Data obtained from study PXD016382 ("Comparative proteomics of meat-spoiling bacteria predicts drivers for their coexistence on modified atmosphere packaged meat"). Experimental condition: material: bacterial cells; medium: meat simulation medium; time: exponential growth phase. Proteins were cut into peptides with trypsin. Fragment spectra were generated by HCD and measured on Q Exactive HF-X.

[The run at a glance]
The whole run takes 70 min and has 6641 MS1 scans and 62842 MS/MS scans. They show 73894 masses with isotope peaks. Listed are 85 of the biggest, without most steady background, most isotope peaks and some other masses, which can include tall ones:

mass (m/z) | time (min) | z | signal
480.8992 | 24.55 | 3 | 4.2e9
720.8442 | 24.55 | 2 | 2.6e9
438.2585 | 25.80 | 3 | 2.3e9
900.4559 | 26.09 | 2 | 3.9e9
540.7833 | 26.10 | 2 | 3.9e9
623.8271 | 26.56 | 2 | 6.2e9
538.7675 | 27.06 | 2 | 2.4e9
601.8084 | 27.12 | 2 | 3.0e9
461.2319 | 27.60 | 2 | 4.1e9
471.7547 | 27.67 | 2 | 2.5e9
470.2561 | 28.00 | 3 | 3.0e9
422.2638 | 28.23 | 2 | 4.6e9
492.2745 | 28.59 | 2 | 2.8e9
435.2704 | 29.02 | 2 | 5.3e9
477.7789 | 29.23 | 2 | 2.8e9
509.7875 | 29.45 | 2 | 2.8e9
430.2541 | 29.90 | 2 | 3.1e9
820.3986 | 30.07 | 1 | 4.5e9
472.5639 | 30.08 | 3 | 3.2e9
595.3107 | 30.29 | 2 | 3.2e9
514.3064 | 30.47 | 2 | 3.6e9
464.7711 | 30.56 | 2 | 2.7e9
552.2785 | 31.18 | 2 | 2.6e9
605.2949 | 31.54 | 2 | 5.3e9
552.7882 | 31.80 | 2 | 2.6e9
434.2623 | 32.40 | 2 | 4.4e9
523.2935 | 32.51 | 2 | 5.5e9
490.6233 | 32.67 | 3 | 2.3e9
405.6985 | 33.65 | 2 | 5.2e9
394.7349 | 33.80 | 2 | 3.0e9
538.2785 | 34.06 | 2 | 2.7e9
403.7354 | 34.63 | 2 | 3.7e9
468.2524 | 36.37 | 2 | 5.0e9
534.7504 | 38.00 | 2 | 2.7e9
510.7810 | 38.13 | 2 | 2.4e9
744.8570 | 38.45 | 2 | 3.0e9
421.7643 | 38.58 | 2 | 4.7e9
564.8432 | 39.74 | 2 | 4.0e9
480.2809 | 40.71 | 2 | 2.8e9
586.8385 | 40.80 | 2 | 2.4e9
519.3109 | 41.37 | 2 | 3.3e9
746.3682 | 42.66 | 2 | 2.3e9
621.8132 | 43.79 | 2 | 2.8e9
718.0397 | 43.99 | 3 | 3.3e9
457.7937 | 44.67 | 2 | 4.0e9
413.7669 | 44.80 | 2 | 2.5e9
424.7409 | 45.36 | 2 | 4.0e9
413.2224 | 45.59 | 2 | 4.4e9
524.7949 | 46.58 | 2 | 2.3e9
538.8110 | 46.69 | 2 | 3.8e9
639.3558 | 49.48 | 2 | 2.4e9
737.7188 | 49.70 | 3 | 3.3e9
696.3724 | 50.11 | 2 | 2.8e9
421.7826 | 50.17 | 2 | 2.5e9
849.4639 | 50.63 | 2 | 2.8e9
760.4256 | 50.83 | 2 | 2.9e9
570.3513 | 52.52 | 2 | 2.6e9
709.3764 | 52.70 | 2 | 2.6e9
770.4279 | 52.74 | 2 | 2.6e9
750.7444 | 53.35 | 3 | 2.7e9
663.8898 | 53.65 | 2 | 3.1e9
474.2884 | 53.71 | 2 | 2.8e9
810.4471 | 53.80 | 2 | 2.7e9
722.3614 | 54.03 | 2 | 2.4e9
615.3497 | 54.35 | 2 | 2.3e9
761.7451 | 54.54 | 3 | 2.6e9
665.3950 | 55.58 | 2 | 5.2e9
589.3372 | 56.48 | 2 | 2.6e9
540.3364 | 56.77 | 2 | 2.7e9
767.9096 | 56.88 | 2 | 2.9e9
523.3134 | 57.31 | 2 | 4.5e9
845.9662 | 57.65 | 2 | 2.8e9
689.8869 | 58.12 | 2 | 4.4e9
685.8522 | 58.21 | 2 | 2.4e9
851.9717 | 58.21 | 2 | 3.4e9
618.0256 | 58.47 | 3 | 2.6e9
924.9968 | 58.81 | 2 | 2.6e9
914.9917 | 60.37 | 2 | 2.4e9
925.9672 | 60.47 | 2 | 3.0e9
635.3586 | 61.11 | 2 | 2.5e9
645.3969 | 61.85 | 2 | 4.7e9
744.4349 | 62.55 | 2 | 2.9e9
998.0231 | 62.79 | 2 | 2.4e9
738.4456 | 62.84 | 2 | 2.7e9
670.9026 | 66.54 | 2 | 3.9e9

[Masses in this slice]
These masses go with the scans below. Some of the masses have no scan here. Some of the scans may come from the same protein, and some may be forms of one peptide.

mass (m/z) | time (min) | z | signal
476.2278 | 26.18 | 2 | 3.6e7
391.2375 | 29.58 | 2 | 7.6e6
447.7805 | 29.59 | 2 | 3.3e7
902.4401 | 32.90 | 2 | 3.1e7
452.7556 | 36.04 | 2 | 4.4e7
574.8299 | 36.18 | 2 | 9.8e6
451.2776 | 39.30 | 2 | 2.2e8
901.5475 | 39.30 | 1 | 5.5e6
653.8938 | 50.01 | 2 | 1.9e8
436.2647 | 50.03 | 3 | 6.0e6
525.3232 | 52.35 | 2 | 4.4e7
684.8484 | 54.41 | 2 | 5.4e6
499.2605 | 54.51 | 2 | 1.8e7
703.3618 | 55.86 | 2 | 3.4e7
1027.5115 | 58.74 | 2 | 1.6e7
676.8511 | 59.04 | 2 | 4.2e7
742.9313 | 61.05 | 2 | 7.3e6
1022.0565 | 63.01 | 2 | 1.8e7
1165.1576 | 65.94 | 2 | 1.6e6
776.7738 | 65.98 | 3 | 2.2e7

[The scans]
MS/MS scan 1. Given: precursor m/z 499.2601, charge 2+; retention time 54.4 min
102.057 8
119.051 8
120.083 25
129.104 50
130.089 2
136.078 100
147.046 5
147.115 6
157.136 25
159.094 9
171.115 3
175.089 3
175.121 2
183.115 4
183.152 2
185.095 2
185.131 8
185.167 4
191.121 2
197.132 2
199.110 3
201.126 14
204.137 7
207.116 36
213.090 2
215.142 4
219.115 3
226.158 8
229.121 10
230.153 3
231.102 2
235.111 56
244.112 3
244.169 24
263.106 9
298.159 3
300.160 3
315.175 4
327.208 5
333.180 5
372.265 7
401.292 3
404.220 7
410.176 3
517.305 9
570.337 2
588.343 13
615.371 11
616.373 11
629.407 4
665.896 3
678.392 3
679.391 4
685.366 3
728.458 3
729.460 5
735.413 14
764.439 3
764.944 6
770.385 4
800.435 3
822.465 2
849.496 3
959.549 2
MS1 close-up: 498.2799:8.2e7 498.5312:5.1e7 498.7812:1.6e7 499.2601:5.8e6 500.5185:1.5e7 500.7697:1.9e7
Candidate peptides:
* DFFALAEGK (99%)
Source protein: YuzB family protein (RAK27_00050, A0AAW9JXF6)
What each peak is: 102.057 imm E; 120.083 imm F; 129.104 y1-H2O+; 130.089 y1-NH3+; 147.115 y1+; 204.137 y2+; 235.111 a2+; 263.106 b2+; 333.180 y3+; 404.220 y4+; 410.176 b3+; 517.305 y5+; 570.337 y6-H2O+; 588.343 y6+; 735.413 y7+

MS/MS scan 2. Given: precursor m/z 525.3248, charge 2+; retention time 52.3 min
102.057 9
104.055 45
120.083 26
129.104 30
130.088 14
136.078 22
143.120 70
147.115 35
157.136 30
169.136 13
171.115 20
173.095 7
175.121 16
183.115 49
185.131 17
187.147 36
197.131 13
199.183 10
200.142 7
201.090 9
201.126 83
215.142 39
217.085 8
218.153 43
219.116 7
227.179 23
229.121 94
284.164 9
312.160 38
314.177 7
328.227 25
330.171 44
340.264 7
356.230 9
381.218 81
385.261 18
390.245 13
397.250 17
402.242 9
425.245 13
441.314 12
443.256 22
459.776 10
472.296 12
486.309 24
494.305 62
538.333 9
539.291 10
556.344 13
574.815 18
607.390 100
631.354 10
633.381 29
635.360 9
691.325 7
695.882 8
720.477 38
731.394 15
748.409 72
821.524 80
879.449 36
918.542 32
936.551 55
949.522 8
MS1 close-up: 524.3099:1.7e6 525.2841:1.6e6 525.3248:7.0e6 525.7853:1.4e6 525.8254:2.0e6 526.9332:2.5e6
Candidate peptides:
* LDTLLLYAK (99%)
Source protein: Universal stress protein (RAK27_17375, A0AAW9K0Q5)
What each peak is: 129.104 y1-H2O+; 130.088 y1-NH3+; 136.078 imm Y; 147.115 y1+; 187.147 TL-CO internal; 197.131 TL-H2O internal; 199.183 LL-CO internal; 200.142 y2-H2O+; 201.126 a2+; 215.142 TL internal; 217.085 DT internal; 218.153 y2+; 227.179 LL internal; 229.121 b2+; 312.160 b3-H2O+; 328.227 TLL internal; 330.171 b3+; 340.264 LLL internal; 381.218 y3+; 390.245 LLY internal; 425.245 b4-H2O+; 441.314 TLLL internal; 443.256 b4+; 459.776 y8-H2O++; 494.305 y4+; 538.333 b5-H2O+; 556.344 b5+; 607.390 y5+; 720.477 y6+; 821.524 y7+; 918.542 y8-H2O+; 936.551 y8+

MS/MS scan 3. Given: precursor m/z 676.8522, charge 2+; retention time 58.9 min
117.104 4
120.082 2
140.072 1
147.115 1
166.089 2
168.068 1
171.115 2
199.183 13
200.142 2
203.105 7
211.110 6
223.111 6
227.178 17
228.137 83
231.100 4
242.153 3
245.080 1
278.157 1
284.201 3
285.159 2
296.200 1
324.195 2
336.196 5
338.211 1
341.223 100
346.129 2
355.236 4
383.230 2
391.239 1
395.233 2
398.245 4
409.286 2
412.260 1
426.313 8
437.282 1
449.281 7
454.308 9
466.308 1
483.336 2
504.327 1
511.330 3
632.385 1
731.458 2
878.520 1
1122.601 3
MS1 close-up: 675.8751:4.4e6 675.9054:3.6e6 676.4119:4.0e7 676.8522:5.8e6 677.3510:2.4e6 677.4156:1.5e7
Candidate peptides:
* TEDEFVQLLMK (90%)
Source protein: Sugar ABC transporter ATP-binding protein (RAK27_09705, A0AAW9JWE7)
What each peak is: 120.082 imm F; 147.115 y1+; 203.105 a2+; 231.100 b2+; 278.157 y2+; 346.129 b3+; 391.239 y3+; 504.327 y4+; 632.385 y5+; 731.458 y6+; 878.520 y7+; 1122.601 y9+

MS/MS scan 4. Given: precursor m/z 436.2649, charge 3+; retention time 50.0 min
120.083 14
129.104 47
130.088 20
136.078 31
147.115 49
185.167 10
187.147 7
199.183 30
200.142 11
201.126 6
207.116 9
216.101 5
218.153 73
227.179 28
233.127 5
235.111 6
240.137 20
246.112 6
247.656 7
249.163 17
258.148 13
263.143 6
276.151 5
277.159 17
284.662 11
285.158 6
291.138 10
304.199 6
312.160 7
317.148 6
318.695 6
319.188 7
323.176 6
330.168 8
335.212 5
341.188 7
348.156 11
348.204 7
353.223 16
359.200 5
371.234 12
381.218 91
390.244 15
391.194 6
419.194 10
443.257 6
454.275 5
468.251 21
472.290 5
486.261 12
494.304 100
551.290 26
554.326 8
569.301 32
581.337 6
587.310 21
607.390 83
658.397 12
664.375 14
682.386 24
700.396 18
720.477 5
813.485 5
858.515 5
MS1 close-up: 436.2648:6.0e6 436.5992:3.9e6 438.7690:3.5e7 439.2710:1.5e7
Relative to scan 2, this peptide measures about 257.14 Da heavier. The peaks in common include scan 2's y1+, y2+, y3+, y4+, y5+ and y6+. Moved by the same mass: scan 2's b2+ to 486.261 (b4+ here), b3+ to 587.310 (b5+ here), b4+ to 700.396 (b6+ here), b5+ to 813.485 (b7+ here).
Candidate peptides:
* EKLDTLLLYAK (99%)
Source protein: Universal stress protein (RAK27_17375, A0AAW9K0Q5)
What each peak is: 129.104 y1-H2O+; 130.088 y1-NH3+; 136.078 imm Y; 147.115 y1+; 199.183 LL-CO internal; 200.142 y2-H2O+; 201.126 y2-NH3+; 207.116 YA-CO internal; 218.153 y2+; 227.179 LL internal; 235.111 YA internal; 240.137 b2-H2O+; 247.656 y4++; 249.163 LY-CO internal; 258.148 b2+; 277.159 LY internal; 285.158 b5-H2O++; 304.199 y5++; 312.160 LDT-H2O internal; 330.168 LDT internal; 353.223 b3-H2O+; 371.234 b3+; 381.218 y3+; 390.244 LLY internal; 443.257 LDTL internal; 468.251 b4-H2O+; 486.261 b4+; 494.304 y4+; 569.301 b5-H2O+; 587.310 b5+; 607.390 y5+; 682.386 b6-H2O+; 700.396 b6+; 720.477 y6+; 813.485 b7+

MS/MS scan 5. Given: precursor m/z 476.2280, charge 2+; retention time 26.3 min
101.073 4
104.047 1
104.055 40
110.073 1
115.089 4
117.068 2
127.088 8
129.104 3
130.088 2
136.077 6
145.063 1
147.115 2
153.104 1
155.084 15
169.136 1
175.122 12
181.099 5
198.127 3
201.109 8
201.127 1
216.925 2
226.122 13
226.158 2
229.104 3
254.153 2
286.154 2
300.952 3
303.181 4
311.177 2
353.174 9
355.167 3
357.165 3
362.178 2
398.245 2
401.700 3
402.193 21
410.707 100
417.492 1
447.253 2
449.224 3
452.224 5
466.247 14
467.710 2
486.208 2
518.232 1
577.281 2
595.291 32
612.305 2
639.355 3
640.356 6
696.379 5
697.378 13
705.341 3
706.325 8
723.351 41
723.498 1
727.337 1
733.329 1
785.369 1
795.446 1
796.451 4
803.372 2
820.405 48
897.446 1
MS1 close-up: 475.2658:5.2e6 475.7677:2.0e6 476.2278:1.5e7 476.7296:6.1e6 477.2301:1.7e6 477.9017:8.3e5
Candidate peptides:
* MPQEYQR (99%)
Source protein: Universal stress protein (RAK27_17375, A0AAW9K0Q5)
What each peak is: 101.073 imm Q; 104.055 imm M; 136.077 imm Y; 175.122 y1+; 198.127 PQ-CO internal; 201.109 a2+; 226.122 PQ internal; 229.104 b2+; 286.154 y2-NH3+; 303.181 y2+; 353.174 y5-H2O++; 355.167 PQE internal; 357.165 b3+; 362.178 y5++; 401.700 y6-H2O++; 402.193 y6-NH3++; 410.707 y6++; 449.224 y3-NH3+; 466.247 y3+; 467.710 precursor-NH3++; 486.208 b4+; 518.232 PQEY internal; 577.281 y4-H2O+; 595.291 y4+; 705.341 y5-H2O+; 706.325 y5-NH3+; 723.351 y5+; 803.372 y6-NH3+; 820.405 y6+

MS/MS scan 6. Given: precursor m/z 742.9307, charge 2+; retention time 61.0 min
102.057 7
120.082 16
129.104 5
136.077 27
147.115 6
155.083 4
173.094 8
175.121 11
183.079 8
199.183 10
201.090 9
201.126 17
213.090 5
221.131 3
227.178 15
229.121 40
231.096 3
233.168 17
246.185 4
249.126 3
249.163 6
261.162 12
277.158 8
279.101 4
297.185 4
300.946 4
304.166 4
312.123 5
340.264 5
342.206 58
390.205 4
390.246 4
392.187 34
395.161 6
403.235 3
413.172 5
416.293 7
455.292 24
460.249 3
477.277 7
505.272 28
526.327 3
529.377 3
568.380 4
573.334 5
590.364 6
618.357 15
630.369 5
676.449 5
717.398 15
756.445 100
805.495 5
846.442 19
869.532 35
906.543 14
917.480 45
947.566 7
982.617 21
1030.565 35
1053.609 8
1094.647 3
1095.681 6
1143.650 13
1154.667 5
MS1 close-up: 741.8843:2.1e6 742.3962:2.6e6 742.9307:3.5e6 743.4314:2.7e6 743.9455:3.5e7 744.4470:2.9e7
Candidate peptides:
* DILLLAESNLVER (99%)
Source protein: DeoR/GlpR family DNA-binding transcription regulator (RAK27_03885, A0AAW9K3I5)
What each peak is: 102.057 imm E; 175.121 y1+; 201.126 a2+; 229.121 b2+; 304.166 y2+; 340.264 ILL internal; 342.206 b3+; 403.235 y3+; 455.292 b4+; 568.380 b5+; 630.369 y5+; 717.398 y6+; 846.442 y7+; 917.480 y8+; 1030.565 y9+; 1143.650 y10+

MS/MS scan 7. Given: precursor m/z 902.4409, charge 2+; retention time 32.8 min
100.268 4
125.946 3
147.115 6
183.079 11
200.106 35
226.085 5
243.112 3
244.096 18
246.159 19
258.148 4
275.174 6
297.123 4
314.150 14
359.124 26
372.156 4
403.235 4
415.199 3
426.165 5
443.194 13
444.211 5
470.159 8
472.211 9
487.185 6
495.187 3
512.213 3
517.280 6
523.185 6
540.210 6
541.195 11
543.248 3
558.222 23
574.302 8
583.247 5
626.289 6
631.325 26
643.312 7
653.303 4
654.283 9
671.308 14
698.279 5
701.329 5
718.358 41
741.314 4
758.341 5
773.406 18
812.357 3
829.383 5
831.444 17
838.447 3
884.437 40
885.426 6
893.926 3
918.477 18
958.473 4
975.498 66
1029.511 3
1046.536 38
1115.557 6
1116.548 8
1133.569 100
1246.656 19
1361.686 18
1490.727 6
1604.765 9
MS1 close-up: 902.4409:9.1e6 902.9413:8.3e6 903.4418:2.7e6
Candidate peptides:
* AQNEDISAGSLSGGNQQK (99%)
Source protein: Sugar ABC transporter ATP-binding protein (RAK27_09705, A0AAW9JWE7)
What each peak is: 147.115 y1+; 183.079 b2-NH3+; 200.106 b2+; 226.085 NE-H2O internal; 243.112 QN internal; 244.096 NE internal; 258.148 y2-NH3+; 275.174 y2+; 297.123 b3-NH3+; 314.150 b3+; 359.124 NED internal; 372.156 QNE internal; 403.235 y3+; 415.199 a4+; 426.165 b4-NH3+; 443.194 b4+; 472.211 NEDI internal; 487.185 QNED internal; 517.280 y4+; 540.210 b5-H2O+; 541.195 b5-NH3+; 558.222 b5+; 574.302 y5+; 631.325 y6+; 643.312 a6+; 653.303 b6-H2O+; 654.283 b6-NH3+; 671.308 b6+; 701.329 y7-NH3+; 718.358 y7+; 741.314 b7-NH3+; 758.341 b7+; 812.357 b8-NH3+; 829.383 b8+; 831.444 y8+; 893.926 precursor-NH3++; 918.477 y9+; 958.473 y10-NH3+; 975.498 y10+; 1029.511 y11-NH3+; 1046.536 y11+; 1115.557 y12-H2O+; 1116.548 y12-NH3+; 1133.569 y12+; 1246.656 y13+; 1361.686 y14+; 1490.727 y15+; 1604.765 y16+

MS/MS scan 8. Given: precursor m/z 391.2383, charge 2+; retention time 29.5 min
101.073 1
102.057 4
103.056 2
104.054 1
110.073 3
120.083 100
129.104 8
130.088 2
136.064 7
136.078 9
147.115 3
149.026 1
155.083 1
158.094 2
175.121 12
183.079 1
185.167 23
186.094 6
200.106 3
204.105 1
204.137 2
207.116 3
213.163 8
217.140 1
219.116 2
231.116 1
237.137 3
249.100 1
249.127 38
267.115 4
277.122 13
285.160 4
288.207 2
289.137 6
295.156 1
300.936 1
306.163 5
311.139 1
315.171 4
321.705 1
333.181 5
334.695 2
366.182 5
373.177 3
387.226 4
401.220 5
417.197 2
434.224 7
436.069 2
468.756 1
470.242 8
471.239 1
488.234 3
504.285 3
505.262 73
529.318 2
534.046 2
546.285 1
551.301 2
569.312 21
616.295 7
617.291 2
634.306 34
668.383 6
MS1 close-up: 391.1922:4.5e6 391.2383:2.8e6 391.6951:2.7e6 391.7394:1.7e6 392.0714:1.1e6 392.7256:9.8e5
Candidate peptides:
* LVVHEGK (99%)
Source protein: Sugar ABC transporter ATP-binding protein (RAK27_09705, A0AAW9JWE7)
What each peak is: 102.057 imm E; 110.073 imm H; 129.104 y1-H2O+; 130.088 y1-NH3+; 147.115 y1+; 185.167 a2+; 204.137 y2+; 213.163 b2+; 285.160 y5++; 315.171 y3-H2O+; 333.181 y3+; 334.695 y6++; 470.242 y4+; 551.301 y5-H2O+; 569.312 y5+; 668.383 y6+

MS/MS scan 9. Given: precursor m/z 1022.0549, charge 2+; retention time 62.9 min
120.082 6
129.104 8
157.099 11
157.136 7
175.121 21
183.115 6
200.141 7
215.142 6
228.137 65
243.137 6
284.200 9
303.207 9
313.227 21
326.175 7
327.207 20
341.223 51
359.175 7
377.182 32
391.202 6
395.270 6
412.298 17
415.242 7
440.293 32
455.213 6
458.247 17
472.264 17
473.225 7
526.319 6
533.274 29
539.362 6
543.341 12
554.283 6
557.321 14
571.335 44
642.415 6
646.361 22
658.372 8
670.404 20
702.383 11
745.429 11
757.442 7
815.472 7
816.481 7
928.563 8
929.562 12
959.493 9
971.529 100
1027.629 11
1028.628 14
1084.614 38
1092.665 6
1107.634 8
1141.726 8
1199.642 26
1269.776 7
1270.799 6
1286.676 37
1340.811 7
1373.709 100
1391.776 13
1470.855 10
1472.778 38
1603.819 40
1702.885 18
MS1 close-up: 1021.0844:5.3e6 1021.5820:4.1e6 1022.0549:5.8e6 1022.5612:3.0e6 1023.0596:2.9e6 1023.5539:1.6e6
Candidate peptides:
* GVAIVMVSSDLPEVLGVSDR (99%)
Source protein: Sugar ABC transporter ATP-binding protein (RAK27_09705, A0AAW9JWE7)
What each peak is: 129.104 a2+; 157.099 b2+; 175.121 y1+; 200.141 a3+; 228.137 b3+; 284.200 VAI internal; 313.227 a4+; 326.175 DLP internal; 341.223 b4+; 359.175 y3-H2O+; 377.182 y3+; 412.298 a5+; 415.242 AIVM internal; 440.293 b5+; 533.274 y5+; 543.341 a6+; 571.335 b6+; 646.361 y6+; 670.404 b7+; 745.429 y7+; 757.442 b8+; 959.493 b10+; 971.529 y9+; 1084.614 y10+; 1199.642 y11+; 1286.676 y12+; 1373.709 y13+; 1472.778 y14+; 1603.819 y15+; 1702.885 y16+
Probably co-isolated: ELTEVEAQIVLINDAVGVK, 2+, precursor 1020.57. Ions: 243.137 b2+; 303.207 y3+; 702.383 y7+; 815.472 y8+; 928.563 y9+; 1027.629 y10+

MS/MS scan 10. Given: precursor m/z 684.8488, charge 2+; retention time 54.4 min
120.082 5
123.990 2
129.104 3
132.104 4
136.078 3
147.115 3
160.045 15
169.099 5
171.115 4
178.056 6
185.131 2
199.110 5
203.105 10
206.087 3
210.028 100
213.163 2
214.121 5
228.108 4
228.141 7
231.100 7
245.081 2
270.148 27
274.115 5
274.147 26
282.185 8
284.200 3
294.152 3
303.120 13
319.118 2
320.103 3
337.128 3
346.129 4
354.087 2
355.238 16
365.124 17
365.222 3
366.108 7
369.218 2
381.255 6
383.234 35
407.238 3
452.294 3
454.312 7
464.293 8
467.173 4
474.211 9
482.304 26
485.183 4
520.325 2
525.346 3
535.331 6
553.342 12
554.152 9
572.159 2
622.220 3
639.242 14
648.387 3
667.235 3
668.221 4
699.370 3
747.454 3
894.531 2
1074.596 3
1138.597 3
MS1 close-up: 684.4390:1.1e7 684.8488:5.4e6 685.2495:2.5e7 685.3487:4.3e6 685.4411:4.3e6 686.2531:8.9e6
Relative to scan 3, this peptide measures about 15.99 Da heavier. Shared peaks include scan 3's b2+, b3+ and y1+. Shifted by that mass: scan 3's y2+ to 294.152, y3+ to 407.238, y4+ to 520.325, y5+ to 648.387, y6+ to 747.454.
Candidate peptides:
* TEDEFVQLLM[Oxidation]K (90%)
Source protein: Sugar ABC transporter ATP-binding protein (RAK27_09705, A0AAW9JWE7)
What each peak is: 120.082 imm F; 129.104 y1-H2O+; 147.115 y1+; 203.105 a2+; 231.100 b2+; 294.152 y2+; 346.129 b3+; 407.238 y3+; 520.325 y4+; 648.387 y5+; 747.454 y6+; 894.531 y7+; 1074.596 y9-CH4SO+; 1138.597 y9+

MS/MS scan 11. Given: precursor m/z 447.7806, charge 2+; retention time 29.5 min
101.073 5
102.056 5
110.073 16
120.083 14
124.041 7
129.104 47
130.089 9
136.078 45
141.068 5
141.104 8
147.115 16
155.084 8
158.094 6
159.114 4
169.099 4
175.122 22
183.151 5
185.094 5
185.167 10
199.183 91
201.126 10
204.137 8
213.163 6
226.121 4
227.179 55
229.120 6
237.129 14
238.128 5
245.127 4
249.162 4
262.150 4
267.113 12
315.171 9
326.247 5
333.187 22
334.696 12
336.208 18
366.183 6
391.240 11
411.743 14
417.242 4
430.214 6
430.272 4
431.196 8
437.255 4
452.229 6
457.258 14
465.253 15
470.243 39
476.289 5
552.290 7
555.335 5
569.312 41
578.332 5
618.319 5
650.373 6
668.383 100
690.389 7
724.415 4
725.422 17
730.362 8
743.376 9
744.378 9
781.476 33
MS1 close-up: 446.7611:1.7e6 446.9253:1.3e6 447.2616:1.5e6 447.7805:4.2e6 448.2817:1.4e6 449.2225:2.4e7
Against scan 8, this peptide measures about 113.08 Da heavier. The two peak together, so the shorter may have broken off the longer in the ion source. Recurring here: scan 8's y1+, y2+, y4+, y5+, y6+ and y6++. Shifted by that mass: scan 8's b2+ to 326.247 (b3+ here).
Candidate peptides:
* ILVVHEGK (95%)
Source protein: Sugar ABC transporter ATP-binding protein (RAK27_09705, A0AAW9JWE7)
What each peak is: 102.056 imm E; 110.073 imm H; 129.104 y1-H2O+; 130.089 y1-NH3+; 147.115 y1+; 185.167 LV-CO internal; 199.183 a2+; 204.137 y2+; 213.163 LV internal; 227.179 b2+; 267.113 HE internal; 315.171 y3-H2O+; 326.247 b3+; 334.696 y6++; 336.208 VVH internal; 366.183 VHE internal; 391.240 y7++; 452.229 y4-H2O+; 465.253 VVHE internal; 470.243 y4+; 552.290 y5-NH3+; 569.312 y5+; 650.373 y6-H2O+; 668.383 y6+

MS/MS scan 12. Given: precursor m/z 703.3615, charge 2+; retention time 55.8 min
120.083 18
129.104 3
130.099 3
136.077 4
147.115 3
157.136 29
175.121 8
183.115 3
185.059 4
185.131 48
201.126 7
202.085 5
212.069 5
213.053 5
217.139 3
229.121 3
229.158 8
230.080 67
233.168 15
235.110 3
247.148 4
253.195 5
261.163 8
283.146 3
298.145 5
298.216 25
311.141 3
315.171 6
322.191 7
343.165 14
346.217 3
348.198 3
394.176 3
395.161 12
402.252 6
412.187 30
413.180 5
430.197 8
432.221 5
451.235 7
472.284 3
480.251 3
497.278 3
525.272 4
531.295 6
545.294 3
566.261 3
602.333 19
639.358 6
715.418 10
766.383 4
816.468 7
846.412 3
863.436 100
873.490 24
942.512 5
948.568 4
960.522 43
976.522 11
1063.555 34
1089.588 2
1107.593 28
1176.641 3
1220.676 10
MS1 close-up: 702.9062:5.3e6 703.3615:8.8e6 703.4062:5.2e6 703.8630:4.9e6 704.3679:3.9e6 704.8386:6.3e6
Candidate peptides:
* DNISLPSIDEFR (99%)
Source protein: Sugar ABC transporter ATP-binding protein (RAK27_09705, A0AAW9JWE7)
What each peak is: 120.083 imm F; 175.121 y1+; 183.115 IS-H2O internal; 201.126 IS internal; 202.085 a2+; 212.069 b2-H2O+; 213.053 b2-NH3+; 229.121 ID internal; 230.080 b2+; 315.171 a3+; 322.191 y2+; 343.165 b3+; 412.187 b4-H2O+; 430.197 b4+; 432.221 y7++; 451.235 y3+; 480.251 y8-NH3++; 525.272 b5-H2O+; 566.261 y4+; 766.383 y6+; 846.412 y7-NH3+; 863.436 y7+; 976.522 y8+; 1063.555 y9+; 1176.641 y10+
Probably co-isolated: AILFSGTIAENLR, 2+, precursor 702.91. Ions: 185.131 b2+; 298.216 b3+; 402.252 y3+; 531.295 y4+; 602.333 y5+; 715.418 y6+; 816.468 y7+; 873.490 y8+; 960.522 y9+; 1107.593 y10+; 1220.676 y11+

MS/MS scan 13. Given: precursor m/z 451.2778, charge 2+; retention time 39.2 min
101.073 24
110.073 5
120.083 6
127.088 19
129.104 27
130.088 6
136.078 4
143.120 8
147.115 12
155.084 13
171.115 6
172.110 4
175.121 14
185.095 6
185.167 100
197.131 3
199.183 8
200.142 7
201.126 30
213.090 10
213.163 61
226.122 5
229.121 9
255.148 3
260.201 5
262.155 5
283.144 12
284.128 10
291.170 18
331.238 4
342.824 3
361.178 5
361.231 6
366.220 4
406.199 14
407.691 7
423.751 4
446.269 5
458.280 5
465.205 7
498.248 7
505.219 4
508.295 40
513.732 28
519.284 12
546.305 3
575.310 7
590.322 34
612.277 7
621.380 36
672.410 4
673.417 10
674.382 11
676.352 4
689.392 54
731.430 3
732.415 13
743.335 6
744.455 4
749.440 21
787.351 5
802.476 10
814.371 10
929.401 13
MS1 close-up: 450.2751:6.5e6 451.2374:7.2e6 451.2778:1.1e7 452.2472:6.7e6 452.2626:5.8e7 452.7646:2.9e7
Candidate peptides:
* VLVAIDGSK (99%)
Source protein: Universal stress protein (RAK27_17375, A0AAW9K0Q5)
What each peak is: 129.104 y1-H2O+; 130.088 y1-NH3+; 147.115 y1+; 185.167 a2+; 213.163 b2+; 291.170 y3+; 406.199 y4+; 519.284 y5+; 590.322 y6+; 689.392 y7+; 802.476 y8+
Probably co-isolated: VILPDAMNHGER, 3+, precursor 451.24. Ions: 175.121 y1+; 498.248 y4+; 743.335 y6+; 814.371 y7+; 929.401 y8+

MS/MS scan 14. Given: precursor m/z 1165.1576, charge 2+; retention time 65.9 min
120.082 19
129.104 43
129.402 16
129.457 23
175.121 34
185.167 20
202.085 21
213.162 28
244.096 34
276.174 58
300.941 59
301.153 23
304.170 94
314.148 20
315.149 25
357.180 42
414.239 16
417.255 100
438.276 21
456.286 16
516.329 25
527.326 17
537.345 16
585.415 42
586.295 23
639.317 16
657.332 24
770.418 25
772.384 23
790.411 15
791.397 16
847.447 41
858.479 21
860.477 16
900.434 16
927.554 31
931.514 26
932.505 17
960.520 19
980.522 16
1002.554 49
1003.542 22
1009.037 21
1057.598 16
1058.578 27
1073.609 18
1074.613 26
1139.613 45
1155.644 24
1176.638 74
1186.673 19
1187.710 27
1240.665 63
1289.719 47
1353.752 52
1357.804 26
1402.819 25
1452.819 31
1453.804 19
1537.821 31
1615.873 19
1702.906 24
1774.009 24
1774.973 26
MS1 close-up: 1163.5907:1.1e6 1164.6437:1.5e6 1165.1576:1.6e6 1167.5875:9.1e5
Candidate peptides:
* VLVGSVASYVITHAAC[Carbamidomethyl]DVLVVR at M+1 (99%)
Source protein: Universal stress protein (RAK27_17375, A0AAW9K0Q5)
What each peak is: 175.121 y1+; 185.167 a2+; 213.162 b2+; 438.276 b5-H2O+; 456.286 b5+; 537.345 b6-H2O+; 585.415 y5+; 858.479 b9-H2O+; 860.477 y7+; 931.514 y8+; 980.522 y18++; 1002.554 y9+; 1009.037 y19++; 1058.578 y20++; 1139.613 y10+; 1155.644 precursor-H2O++; 1240.665 y11+; 1353.752 y12+; 1452.819 y13+; 1615.873 y14+; 1702.906 y15+

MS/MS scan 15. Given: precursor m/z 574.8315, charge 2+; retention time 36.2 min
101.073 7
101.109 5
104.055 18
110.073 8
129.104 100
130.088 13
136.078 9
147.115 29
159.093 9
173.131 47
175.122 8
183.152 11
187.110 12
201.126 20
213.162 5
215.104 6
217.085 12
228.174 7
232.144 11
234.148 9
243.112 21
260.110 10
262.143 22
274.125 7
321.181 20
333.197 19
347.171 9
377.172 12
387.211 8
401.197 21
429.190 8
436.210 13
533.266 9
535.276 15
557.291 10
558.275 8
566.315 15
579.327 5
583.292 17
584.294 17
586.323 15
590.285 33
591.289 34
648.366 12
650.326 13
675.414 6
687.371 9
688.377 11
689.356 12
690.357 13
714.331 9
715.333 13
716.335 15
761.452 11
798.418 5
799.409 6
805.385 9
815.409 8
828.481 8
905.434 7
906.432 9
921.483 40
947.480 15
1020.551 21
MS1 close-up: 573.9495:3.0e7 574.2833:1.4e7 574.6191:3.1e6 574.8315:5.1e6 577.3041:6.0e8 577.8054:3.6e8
Candidate peptides:
* KVC[Carbamidomethyl]LLVDSSK (99%)
Source protein: DeoR/GlpR family DNA-binding transcription regulator (RAK27_03885, A0AAW9K3I5)
What each peak is: 101.109 a1+; 129.104 y1-H2O+; 130.088 y1-NH3+; 147.115 y1+; 228.174 b2+; 234.148 y2+; 321.181 y3+; 387.211 C[Carbamidomethyl]LL internal; 436.210 y4+; 535.276 y5+; 566.315 precursor-NH3++; 648.366 y6+; 761.452 y7+; 828.481 b7+; 921.483 y8+; 1020.551 y9+
Probably co-isolated: TTHTAAMVTDVGGVDDK, 3+, precursor 573.28. Ions: 262.143 y2+; 377.172 y3+; 533.266 y5+; 583.292 b6+; 590.285 y6+; 689.356 y7+; 714.331 b7+; 905.434 y9+

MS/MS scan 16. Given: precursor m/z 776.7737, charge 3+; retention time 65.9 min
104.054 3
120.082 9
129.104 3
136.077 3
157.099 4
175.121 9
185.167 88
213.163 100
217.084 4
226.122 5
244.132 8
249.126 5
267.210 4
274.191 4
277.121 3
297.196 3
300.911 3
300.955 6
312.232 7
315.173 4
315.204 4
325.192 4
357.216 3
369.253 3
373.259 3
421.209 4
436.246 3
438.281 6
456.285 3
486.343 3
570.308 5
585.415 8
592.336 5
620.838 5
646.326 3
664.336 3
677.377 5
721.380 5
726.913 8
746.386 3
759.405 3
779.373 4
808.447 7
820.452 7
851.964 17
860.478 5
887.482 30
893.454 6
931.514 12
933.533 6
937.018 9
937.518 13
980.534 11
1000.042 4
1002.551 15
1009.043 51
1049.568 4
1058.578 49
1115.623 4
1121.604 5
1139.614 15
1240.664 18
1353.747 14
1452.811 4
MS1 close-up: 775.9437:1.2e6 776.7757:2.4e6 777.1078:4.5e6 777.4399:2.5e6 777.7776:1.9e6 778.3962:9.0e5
Candidate peptides:
* VLVGSVASYVITHAAC[Carbamidomethyl]DVLVVR (99%)
Source protein: Universal stress protein (RAK27_17375, A0AAW9K0Q5)
What each peak is: 129.104 VG-CO internal; 136.077 imm Y; 157.099 VG internal; 175.121 y1+; 185.167 a2+; 213.163 b2+; 226.122 VGS-H2O internal; 244.132 VGS internal; 274.191 y2+; 312.232 b3+; 357.216 LVGS internal; 369.253 b4+; 373.259 y3+; 438.281 b5-H2O+; 456.285 b5+; 486.343 y4+; 570.308 y10++; 585.415 y5+; 620.838 y11++; 677.377 y12++; 726.913 y13++; 808.447 y14++; 851.964 y15++; 860.478 y7+; 887.482 y16++; 931.514 y8+; 937.018 y17++; 937.518 y17++ 13C; 980.534 y18++; 1000.042 y19-H2O++; 1002.551 y9+; 1009.043 y19++; 1049.568 y20-H2O++; 1058.578 y20++; 1121.604 y10-H2O+; 1139.614 y10+; 1240.664 y11+; 1353.747 y12+; 1452.811 y13+

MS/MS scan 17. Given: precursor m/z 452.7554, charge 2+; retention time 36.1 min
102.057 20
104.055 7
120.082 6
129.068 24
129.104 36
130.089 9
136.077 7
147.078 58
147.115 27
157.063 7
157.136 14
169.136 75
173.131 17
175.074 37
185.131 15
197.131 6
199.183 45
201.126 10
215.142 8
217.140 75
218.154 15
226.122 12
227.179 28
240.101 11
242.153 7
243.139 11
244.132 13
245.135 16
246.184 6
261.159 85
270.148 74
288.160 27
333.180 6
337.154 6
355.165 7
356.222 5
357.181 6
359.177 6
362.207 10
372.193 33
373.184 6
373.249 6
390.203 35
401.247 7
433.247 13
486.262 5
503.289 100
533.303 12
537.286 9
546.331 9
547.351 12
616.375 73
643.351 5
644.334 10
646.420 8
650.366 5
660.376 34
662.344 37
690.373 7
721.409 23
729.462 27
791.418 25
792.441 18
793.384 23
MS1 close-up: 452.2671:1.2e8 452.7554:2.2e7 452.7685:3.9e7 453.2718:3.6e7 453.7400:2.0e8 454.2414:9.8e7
Candidate peptides:
* IMNLATGGK (99%)
Source protein: Sugar ABC transporter ATP-binding protein (RAK27_09705, A0AAW9JWE7)
What each peak is: 104.055 imm M; 129.104 y1-H2O+; 130.089 y1-NH3+; 147.115 y1+; 217.140 a2+; 244.132 y3-NH3+; 245.135 b2+; 261.159 y3+; 359.177 b3+; 362.207 y4+; 433.247 y5+; 546.331 y6+; 643.351 y7-NH3+; 660.376 y7+; 791.418 y8+
Probably co-isolated: IAAIQYAR, 2+, precursor 453.27. Ions: 185.131 b2+; 537.286 y4+; 650.366 y5+; 721.409 y6+; 792.441 y7+

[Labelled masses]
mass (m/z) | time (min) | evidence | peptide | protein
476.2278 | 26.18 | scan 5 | MPQEYQR | Universal stress protein (A0AAW9K0Q5)
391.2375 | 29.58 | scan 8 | LVVHEGK | Sugar ABC transporter ATP-binding protein (A0AAW9JWE7)
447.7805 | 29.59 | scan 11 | ILVVHEGK | Sugar ABC transporter ATP-binding protein (A0AAW9JWE7)
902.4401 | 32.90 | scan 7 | AQNEDISAGSLSGGNQQK | Sugar ABC transporter ATP-binding protein (A0AAW9JWE7)
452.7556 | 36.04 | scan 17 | IMNLATGGK | Sugar ABC transporter ATP-binding protein (A0AAW9JWE7)
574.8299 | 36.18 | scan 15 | KVC[Carbamidomethyl]LLVDSSK | DeoR/GlpR family DNA-binding transcription regulator (A0AAW9K3I5)
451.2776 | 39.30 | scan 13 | VLVAIDGSK | Universal stress protein (A0AAW9K0Q5)
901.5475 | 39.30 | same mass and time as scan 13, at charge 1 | VLVAIDGSK | Universal stress protein (A0AAW9K0Q5)
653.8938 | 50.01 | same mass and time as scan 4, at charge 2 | EKLDTLLLYAK | Universal stress protein (A0AAW9K0Q5)
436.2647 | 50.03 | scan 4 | EKLDTLLLYAK | Universal stress protein (A0AAW9K0Q5)
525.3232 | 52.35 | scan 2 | LDTLLLYAK | Universal stress protein (A0AAW9K0Q5)
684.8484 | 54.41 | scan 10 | TEDEFVQLLM[Oxidation]K | Sugar ABC transporter ATP-binding protein (A0AAW9JWE7)
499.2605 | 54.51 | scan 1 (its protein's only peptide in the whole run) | DFFALAEGK | YuzB family protein (A0AAW9JXF6) (rests on one peptide)
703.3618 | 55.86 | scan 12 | DNISLPSIDEFR | Sugar ABC transporter ATP-binding protein (A0AAW9JWE7)
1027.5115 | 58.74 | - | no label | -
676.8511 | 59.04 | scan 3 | TEDEFVQLLMK | Sugar ABC transporter ATP-binding protein (A0AAW9JWE7)
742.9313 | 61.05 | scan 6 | DILLLAESNLVER | DeoR/GlpR family DNA-binding transcription regulator (A0AAW9K3I5)
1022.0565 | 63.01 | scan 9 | GVAIVMVSSDLPEVLGVSDR | Sugar ABC transporter ATP-binding protein (A0AAW9JWE7)
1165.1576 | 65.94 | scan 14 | VLVGSVASYVITHAAC[Carbamidomethyl]DVLVVR at M+1 | Universal stress protein (A0AAW9K0Q5)
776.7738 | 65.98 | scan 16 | VLVGSVASYVITHAAC[Carbamidomethyl]DVLVVR | Universal stress protein (A0AAW9K0Q5)

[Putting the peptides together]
- Scans 2, 4, 5, 13, 14 and 16: 5 peptides of Universal stress protein (RAK27_17375, A0AAW9K0Q5). These scans cover residues 1-16, 71-81 and 127-148 of its 153 residues.
- Scans 3, 7, 8, 9, 10, 11, 12 and 17: 7 peptides of Sugar ABC transporter ATP-binding protein (RAK27_09705, A0AAW9JWE7). These scans cover residues 348-359, 368-378, 384-401, 443-470 and 485-493 of its 493 residues.
- Scans 6 and 15: 2 peptides of DeoR/GlpR family DNA-binding transcription regulator (RAK27_03885, A0AAW9K3I5). These scans cover residues 39-51 and 202-211 of its 258 residues.